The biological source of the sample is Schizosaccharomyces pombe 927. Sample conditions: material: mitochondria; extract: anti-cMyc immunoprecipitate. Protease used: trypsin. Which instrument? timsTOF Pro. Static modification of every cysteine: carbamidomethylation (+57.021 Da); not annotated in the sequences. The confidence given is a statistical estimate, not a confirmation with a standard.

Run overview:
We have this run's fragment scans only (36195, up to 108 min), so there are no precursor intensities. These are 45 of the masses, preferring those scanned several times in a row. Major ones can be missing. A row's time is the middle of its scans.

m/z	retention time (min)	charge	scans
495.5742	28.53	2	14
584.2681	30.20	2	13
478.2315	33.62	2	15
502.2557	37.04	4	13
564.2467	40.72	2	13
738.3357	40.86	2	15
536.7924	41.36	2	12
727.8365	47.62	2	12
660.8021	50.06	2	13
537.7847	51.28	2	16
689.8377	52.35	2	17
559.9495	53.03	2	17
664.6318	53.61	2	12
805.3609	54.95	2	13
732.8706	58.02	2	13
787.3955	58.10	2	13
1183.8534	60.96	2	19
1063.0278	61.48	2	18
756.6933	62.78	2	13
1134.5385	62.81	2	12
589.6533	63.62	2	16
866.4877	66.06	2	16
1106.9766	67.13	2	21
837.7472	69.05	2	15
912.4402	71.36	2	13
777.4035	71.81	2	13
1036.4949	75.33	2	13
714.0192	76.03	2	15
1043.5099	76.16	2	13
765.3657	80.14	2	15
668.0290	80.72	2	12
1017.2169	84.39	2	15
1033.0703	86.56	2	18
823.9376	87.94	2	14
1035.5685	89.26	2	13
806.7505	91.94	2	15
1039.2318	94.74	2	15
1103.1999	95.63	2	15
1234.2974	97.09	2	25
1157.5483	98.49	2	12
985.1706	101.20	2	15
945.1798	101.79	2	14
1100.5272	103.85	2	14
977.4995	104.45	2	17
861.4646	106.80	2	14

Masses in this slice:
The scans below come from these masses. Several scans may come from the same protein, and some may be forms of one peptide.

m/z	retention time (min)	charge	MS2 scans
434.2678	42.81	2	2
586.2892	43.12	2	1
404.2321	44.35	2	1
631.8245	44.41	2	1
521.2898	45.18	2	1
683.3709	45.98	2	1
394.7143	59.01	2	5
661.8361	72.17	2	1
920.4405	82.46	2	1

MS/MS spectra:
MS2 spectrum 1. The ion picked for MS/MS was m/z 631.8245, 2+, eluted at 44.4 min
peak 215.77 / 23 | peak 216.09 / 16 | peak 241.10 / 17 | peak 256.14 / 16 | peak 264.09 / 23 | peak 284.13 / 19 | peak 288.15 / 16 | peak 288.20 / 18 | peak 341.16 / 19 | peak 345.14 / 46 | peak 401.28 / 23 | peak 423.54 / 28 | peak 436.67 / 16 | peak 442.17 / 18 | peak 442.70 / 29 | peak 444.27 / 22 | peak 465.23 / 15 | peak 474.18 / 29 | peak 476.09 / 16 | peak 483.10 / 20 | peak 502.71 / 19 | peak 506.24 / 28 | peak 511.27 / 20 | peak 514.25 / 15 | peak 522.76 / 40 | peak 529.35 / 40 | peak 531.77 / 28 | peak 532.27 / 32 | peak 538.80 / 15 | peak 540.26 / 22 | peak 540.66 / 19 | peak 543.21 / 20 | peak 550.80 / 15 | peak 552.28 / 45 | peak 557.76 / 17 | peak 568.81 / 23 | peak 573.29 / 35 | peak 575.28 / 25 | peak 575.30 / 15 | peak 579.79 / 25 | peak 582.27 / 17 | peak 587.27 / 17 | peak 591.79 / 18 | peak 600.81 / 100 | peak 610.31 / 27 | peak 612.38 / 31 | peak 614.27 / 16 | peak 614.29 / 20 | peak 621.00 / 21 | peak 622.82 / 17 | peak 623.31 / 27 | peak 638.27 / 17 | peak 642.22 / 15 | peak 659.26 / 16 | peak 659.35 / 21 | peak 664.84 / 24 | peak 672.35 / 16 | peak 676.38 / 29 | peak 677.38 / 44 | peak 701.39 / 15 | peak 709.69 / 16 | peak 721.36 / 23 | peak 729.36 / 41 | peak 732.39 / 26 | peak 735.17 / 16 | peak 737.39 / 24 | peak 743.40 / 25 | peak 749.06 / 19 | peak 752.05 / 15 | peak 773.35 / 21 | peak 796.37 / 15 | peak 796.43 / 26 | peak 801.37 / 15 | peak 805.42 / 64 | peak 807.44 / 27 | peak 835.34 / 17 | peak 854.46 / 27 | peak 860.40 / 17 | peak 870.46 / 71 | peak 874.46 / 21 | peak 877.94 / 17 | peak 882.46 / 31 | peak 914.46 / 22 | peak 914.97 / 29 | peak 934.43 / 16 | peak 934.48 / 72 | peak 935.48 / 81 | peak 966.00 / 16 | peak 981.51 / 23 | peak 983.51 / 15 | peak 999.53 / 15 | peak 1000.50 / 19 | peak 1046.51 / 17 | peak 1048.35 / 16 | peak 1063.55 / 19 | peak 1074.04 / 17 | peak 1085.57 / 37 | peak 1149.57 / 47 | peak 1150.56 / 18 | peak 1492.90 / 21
Fragment ions:
  288.20 y2+
  401.28 y3+
  529.35 y4+
  676.38 y5+
  805.42 y6+
  934.48 y7+
  531.77 y8++
  1149.57 y9+
  575.28 y9++
  587.27 b5+
  659.35 y5-NH3+
  522.76 y8-H2O++
  1085.57 y9-CH4SO+
  622.82 precursor-H2O++
  623.31 precursor-NH3++
  532.27 y8++ isotope
  935.48 y7+ isotope
Match: ISQEEM[Oxidation]QIIR
Chance of being right: 0.99

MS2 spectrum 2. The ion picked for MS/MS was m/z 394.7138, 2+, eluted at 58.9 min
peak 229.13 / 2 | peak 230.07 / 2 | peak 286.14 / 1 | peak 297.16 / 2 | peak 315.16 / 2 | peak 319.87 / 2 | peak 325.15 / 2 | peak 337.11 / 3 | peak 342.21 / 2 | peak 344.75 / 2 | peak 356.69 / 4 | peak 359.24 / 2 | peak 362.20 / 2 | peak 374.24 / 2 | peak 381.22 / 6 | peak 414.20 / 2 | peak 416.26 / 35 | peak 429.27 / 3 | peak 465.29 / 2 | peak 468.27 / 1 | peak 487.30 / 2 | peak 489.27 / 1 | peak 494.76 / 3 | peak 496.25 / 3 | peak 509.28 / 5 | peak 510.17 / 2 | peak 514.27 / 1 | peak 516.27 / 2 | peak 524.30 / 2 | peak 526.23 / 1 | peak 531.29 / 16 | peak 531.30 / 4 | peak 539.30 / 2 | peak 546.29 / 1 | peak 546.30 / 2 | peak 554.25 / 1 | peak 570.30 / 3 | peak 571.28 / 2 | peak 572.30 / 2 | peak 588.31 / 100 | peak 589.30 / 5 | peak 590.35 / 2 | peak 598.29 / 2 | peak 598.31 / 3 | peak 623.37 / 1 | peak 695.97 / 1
Fragment ions: -
Match: no reliable match

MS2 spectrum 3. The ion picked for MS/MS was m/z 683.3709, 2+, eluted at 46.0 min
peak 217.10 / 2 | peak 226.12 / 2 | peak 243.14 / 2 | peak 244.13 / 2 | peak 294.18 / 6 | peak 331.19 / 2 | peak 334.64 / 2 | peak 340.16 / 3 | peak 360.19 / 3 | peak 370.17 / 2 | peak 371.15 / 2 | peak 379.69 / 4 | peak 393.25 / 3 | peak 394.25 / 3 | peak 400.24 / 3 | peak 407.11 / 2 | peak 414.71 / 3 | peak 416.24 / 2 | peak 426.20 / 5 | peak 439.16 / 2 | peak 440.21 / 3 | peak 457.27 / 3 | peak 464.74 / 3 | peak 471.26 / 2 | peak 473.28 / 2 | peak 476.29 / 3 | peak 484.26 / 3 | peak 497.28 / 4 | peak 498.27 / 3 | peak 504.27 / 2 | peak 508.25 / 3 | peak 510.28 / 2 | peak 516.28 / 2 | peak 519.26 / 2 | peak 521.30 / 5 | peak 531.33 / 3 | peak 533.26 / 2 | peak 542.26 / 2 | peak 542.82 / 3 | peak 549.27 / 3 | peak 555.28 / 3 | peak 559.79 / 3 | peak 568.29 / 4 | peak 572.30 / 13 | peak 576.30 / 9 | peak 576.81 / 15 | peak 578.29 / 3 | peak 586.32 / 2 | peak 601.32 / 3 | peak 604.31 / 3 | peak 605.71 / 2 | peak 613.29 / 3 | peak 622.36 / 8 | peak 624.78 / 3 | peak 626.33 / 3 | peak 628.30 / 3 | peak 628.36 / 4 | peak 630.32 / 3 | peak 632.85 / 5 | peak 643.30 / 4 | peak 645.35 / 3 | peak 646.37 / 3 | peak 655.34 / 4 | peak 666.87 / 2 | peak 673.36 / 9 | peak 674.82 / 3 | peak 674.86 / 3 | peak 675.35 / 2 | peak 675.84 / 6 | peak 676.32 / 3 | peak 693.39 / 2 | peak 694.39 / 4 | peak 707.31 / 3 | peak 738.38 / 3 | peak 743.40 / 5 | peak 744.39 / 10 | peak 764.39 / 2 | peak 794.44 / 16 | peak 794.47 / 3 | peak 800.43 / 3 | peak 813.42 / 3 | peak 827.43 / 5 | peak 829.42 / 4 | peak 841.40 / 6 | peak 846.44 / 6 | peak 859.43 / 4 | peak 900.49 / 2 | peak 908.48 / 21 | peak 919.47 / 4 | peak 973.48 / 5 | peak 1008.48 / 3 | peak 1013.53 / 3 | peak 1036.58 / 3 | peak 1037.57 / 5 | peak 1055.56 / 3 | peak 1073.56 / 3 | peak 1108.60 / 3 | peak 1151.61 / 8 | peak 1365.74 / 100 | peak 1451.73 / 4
Fragment ions:
  294.18 y2+
  393.25 y3+
  521.30 y4+
  622.36 y5+
  693.39 y6+
  794.44 y7+
  908.48 y8+
  1036.58 y9+
  1151.61 y10+
  576.30 y10++
  632.85 y11++
  572.30 b5+
  673.36 b6+
  744.39 b7+
  973.48 b9+
  504.27 y4-NH3+
  510.28 y9-NH3++
  555.28 b5-NH3+
  655.34 b6-H2O+
  827.43 b8-H2O+
  414.71 b8-NH3++
  1055.56 b10-NH3+
  601.32 b11-H2O++
  674.86 precursor-NH3++
  1365.74 precursor+
  471.26 LDKN internal
Match: TLDKNTATQVFK
Chance of being right: 0.99

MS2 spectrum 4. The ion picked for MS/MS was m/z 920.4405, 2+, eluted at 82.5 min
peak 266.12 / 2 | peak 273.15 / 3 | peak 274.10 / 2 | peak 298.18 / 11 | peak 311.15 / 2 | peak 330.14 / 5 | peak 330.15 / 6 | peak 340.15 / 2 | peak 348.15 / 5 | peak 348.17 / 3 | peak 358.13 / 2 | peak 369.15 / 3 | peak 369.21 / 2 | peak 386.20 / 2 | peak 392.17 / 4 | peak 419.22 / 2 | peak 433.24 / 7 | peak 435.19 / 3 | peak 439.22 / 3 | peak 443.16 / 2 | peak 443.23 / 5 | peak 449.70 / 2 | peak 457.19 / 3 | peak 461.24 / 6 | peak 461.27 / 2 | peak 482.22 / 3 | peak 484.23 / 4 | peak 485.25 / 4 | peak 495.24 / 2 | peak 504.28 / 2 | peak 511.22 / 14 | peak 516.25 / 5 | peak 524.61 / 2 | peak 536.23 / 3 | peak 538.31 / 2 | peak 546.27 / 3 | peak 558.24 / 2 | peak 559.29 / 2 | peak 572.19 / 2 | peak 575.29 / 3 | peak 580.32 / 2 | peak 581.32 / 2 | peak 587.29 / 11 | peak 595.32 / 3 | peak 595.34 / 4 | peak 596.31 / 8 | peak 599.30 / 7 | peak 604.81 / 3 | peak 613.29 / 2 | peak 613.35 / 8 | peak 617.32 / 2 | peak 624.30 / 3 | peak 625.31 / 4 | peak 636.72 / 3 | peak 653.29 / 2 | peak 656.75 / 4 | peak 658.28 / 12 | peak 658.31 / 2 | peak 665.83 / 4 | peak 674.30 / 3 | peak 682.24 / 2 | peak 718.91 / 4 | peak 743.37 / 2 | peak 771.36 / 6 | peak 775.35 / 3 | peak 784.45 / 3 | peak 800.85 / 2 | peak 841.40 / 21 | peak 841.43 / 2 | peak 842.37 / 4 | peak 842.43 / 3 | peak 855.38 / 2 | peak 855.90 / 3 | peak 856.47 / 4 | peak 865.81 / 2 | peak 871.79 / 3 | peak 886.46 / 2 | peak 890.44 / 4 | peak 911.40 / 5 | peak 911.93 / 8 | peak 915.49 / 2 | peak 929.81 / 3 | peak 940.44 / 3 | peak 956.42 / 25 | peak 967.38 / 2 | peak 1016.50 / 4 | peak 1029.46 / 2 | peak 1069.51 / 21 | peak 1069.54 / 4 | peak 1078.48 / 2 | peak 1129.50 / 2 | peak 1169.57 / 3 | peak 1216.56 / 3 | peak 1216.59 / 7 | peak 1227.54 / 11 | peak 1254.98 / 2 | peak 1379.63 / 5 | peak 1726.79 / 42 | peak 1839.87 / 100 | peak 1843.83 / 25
Fragment ions:
  485.25 y3+
  599.30 y4+
  841.40 y6+
  956.42 y7+
  1069.51 y8+
  1216.56 y9+
  1379.63 y10+
  1726.79 y13+
  298.18 b3+
  461.24 b4+
  624.30 b5+
  771.36 b6+
  855.38 y13-NH3++
  443.23 b4-H2O+
  596.31 a5+
  743.37 a6+
  911.93 precursor-NH3++
  1839.87 precursor+
  330.14 PSY-H2O internal
  348.15 PSY internal
  511.22 PSYY internal
  587.29 YYFI internal
  658.28 PSYYF internal
Match: IPSYYFIDNQNFYR
Chance of being right: 0.99

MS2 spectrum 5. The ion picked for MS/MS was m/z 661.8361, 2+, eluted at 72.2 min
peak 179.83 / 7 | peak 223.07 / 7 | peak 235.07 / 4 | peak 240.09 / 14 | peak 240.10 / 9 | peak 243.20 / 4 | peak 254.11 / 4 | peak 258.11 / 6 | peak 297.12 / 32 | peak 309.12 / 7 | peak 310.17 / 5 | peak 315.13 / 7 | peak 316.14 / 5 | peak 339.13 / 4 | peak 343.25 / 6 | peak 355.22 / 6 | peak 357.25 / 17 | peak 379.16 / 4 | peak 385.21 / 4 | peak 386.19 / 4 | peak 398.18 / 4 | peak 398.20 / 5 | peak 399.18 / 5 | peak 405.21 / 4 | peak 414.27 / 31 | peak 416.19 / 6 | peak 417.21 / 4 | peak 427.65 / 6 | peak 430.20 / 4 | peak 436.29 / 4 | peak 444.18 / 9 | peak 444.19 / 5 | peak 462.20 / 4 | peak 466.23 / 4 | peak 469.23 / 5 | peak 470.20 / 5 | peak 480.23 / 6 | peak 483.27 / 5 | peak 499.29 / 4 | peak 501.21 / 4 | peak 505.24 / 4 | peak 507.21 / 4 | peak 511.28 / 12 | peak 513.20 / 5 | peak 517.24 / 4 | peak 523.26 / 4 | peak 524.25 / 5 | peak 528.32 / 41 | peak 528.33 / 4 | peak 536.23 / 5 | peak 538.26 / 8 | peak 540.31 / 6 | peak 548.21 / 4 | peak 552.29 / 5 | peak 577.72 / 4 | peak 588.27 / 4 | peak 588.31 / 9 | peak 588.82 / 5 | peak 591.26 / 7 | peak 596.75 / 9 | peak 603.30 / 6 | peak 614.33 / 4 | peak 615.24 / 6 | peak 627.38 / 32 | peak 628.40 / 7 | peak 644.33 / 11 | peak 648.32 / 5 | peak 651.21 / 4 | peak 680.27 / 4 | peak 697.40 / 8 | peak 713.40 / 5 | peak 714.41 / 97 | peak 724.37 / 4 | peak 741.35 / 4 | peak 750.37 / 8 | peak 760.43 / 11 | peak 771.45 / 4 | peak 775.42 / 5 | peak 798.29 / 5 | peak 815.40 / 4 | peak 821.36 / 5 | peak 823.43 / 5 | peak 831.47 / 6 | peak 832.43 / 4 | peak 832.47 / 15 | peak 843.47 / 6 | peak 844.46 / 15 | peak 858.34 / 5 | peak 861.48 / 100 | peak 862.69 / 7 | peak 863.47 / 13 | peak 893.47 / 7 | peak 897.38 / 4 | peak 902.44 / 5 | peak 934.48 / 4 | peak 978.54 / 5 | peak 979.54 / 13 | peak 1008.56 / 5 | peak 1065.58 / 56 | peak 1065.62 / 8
Fragment ions:
  357.25 y3+
  414.27 y4+
  528.32 y5+
  627.38 y6+
  714.41 y7+
  861.48 y8+
  1008.56 y9+
  1065.58 y10+
  258.11 b2+
  315.13 b3+
  462.20 b4+
  511.28 y5-NH3+
  843.47 y8-H2O+
  844.46 y8-NH3+
  588.31 y11-H2O++
  240.10 b2-H2O+
  297.12 b3-H2O+
  444.18 b4-H2O+
  591.26 b5-H2O+
  480.23 QGFF internal
Match: EQGFFSVNGPLK
Chance of being right: 0.99

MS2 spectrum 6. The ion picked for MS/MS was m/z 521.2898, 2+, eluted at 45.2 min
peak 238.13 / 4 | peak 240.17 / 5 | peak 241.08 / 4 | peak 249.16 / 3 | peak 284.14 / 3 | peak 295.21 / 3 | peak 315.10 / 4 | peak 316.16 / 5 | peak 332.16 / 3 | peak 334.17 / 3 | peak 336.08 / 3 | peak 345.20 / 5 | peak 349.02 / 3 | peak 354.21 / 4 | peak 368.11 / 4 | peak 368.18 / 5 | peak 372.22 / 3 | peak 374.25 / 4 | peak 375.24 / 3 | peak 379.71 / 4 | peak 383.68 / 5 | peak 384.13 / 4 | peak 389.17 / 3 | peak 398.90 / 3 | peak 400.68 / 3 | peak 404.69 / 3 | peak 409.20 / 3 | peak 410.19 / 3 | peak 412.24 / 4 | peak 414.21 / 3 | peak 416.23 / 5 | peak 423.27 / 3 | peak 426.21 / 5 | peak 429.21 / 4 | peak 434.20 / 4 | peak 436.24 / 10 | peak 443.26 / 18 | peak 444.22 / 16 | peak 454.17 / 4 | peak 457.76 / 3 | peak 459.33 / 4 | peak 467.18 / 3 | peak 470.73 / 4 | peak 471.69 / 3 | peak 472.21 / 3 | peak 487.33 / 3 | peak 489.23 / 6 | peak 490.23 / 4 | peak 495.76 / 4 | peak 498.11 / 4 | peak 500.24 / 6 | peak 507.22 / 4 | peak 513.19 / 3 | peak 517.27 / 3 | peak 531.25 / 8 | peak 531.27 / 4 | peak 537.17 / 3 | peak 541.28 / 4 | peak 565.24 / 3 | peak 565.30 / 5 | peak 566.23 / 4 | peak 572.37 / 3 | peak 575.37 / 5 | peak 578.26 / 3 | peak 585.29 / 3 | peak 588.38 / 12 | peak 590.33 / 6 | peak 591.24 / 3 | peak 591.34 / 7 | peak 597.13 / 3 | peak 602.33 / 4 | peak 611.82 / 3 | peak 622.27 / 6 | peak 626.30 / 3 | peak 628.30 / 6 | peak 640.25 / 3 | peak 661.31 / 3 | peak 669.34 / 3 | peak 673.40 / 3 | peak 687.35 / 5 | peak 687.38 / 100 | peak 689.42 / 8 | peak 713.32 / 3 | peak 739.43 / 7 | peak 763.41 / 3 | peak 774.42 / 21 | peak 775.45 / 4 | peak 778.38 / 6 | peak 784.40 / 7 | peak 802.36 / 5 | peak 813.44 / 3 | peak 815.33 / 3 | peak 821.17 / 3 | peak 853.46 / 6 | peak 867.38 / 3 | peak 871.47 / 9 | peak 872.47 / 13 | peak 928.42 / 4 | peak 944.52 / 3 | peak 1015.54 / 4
Fragment ions:
  443.26 y4+
  590.33 y5+
  687.38 y6+
  774.42 y7+
  871.47 y8+
  436.24 y8++
  354.21 y3-H2O+
  853.46 y8-H2O+
  316.16 PFA internal
  332.16 SPF internal
  429.21 PSPF internal
  444.22 PFAQ internal
  628.30 PSPFAQ internal
Match: VAPSPFAQPK
Chance of being right: 0.99

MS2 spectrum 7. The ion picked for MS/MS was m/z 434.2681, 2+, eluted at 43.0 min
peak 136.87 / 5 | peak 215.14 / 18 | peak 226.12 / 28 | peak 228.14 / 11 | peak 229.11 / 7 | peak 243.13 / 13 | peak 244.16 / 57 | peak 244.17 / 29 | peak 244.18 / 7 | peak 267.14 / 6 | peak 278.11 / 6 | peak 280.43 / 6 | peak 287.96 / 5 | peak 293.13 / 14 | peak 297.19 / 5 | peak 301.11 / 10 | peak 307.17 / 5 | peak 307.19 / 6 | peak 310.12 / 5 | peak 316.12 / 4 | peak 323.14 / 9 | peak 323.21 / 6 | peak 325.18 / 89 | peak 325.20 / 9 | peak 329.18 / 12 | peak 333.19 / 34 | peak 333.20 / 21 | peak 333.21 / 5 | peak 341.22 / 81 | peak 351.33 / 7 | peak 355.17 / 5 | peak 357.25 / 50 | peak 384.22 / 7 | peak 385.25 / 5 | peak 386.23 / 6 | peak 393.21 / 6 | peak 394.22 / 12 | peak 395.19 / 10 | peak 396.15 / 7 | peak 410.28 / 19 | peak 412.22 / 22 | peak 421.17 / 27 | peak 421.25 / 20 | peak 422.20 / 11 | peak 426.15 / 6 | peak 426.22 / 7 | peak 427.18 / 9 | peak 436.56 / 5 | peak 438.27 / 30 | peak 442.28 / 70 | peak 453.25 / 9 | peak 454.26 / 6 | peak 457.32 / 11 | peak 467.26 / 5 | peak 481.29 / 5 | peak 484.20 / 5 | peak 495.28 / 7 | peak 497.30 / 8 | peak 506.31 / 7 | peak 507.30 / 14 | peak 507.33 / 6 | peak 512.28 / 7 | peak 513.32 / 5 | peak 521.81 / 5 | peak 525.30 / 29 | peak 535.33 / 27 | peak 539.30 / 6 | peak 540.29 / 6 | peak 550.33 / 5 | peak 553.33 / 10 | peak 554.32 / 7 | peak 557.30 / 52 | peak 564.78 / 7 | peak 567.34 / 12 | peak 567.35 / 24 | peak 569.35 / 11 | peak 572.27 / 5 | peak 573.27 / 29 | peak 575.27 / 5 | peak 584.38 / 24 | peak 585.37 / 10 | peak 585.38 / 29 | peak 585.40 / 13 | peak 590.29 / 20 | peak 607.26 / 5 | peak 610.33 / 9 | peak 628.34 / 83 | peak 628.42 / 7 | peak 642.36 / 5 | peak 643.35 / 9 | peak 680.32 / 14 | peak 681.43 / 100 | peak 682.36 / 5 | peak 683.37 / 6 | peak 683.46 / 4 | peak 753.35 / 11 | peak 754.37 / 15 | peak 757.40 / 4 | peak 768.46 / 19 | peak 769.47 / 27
Fragment ions:
  244.16 y2+
  357.25 y3+
  584.38 y5+
  681.43 y6+
  341.22 y6++
  768.46 y7+
  412.22 b4+
  567.35 y5-NH3+
  395.19 b4-NH3+
  384.22 a4+
  325.18 PQV internal
  438.27 PQVL internal
Match: VSPQVLPK
Chance of being right: 0.99

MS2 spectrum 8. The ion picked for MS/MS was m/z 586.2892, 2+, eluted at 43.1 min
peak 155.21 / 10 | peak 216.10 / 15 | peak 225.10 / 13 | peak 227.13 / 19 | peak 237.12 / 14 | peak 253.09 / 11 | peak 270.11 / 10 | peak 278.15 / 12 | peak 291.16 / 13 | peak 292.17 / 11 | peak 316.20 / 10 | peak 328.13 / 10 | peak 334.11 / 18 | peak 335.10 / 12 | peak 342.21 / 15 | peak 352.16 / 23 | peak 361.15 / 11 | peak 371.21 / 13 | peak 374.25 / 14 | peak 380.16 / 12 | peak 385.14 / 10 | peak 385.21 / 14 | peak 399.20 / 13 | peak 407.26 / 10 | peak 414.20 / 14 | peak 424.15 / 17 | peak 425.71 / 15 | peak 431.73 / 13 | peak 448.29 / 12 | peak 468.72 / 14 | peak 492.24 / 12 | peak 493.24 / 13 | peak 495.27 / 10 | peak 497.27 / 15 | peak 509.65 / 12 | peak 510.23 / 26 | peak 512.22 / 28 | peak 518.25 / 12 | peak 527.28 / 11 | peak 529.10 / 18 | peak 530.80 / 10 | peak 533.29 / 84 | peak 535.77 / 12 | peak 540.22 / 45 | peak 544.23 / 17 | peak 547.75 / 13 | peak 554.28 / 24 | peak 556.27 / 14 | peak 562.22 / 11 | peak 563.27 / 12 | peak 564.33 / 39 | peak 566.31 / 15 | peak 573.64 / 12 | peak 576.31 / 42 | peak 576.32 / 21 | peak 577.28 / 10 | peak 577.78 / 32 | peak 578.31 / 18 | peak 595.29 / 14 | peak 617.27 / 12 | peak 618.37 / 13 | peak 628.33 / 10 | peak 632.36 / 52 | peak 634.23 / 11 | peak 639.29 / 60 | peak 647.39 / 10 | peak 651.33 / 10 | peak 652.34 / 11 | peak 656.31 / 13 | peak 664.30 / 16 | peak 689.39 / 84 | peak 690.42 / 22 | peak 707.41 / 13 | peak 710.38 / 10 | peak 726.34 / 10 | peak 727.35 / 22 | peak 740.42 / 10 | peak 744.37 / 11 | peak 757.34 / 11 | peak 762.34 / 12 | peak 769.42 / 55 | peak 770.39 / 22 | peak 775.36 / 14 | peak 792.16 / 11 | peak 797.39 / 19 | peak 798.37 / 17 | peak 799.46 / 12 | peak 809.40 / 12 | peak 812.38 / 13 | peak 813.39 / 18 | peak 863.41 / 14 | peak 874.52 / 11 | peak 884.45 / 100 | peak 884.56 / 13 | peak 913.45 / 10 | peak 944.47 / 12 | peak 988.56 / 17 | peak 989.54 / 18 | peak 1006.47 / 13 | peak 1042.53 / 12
Fragment ions:
  291.16 y3+
  533.29 y5+
  632.36 y6+
  769.42 y7+
  385.21 y7++
  884.45 y8+
  535.77 y9++
  540.22 b4+
  639.29 b5+
  863.41 b7-H2O+
  577.28 precursor-H2O++
  577.78 precursor-NH3++
  352.16 DHV internal
Match: TWDHVIESGK
Chance of being right: 0.99

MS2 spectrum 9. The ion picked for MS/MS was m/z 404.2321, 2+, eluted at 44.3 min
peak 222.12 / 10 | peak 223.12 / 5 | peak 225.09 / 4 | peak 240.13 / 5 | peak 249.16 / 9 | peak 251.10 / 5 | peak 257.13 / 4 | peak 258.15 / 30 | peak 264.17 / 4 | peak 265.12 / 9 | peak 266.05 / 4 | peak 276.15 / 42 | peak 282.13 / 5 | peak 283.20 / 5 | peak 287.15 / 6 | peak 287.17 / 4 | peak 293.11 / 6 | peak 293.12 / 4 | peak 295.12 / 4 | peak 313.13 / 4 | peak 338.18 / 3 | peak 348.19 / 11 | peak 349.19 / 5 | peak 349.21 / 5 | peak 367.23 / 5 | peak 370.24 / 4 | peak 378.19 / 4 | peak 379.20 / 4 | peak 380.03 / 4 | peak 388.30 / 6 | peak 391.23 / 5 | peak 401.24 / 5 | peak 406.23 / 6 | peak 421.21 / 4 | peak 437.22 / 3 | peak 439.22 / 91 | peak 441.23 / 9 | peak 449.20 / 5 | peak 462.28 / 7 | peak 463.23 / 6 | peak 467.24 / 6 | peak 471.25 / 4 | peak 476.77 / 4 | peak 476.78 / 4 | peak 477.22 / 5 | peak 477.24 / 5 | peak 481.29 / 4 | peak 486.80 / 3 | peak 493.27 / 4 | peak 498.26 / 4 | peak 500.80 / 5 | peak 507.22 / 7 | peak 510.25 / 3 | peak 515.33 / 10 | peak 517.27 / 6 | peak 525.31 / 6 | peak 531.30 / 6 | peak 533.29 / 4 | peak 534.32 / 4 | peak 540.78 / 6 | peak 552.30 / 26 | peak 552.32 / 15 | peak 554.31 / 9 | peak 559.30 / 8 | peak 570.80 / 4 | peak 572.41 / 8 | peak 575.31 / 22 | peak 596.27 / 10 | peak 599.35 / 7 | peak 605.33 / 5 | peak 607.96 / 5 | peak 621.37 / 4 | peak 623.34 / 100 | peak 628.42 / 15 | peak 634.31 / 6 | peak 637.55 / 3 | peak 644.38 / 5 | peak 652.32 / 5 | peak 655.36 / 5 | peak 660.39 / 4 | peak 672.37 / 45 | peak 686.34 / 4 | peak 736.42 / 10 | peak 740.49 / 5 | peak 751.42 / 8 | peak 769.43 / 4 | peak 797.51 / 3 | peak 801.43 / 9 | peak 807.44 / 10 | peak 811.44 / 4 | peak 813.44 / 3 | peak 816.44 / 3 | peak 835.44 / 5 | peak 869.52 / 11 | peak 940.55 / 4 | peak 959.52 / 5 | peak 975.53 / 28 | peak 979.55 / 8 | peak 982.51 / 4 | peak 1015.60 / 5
Fragment ions:
  276.15 y2+
  439.22 y3+
  552.30 y4+
  623.34 y5+
  736.42 y6+
  258.15 y2-H2O+
  421.21 y3-H2O+
  605.33 y5-H2O+
Match: AIALYEK
Chance of being right: 0.95

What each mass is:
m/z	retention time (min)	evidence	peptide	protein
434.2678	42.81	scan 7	VSPQVLPK	SPCC777.12c
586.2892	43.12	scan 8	TWDHVIESGK	SPCC777.12c
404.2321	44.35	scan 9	AIALYEK	SPCC777.12c
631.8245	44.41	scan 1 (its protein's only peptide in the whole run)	ISQEEM[Oxidation]QIIR	SPAC30C2.03 (rests on one peptide)
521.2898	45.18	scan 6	VAPSPFAQPK	rpl8
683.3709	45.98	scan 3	TLDKNTATQVFK	rpl8
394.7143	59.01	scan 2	not assigned	-
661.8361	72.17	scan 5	EQGFFSVNGPLK	SPCC777.12c
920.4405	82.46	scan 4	IPSYYFIDNQNFYR	SPCC777.12c

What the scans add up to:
- Scans 3 and 6: 2 peptides of Large ribosomal subunit protein eL8 (rpl8, O13672). These scans cover residues 8-17 and 81-92 of its 259 residues.
- Scans 4, 5, 7, 8 and 9: 5 peptides of Uncharacterized protein C777.12c (SPCC777.12c, O74551). These scans cover residues 63-72, 128-149, 152-158 and 167-178 of its 238 residues.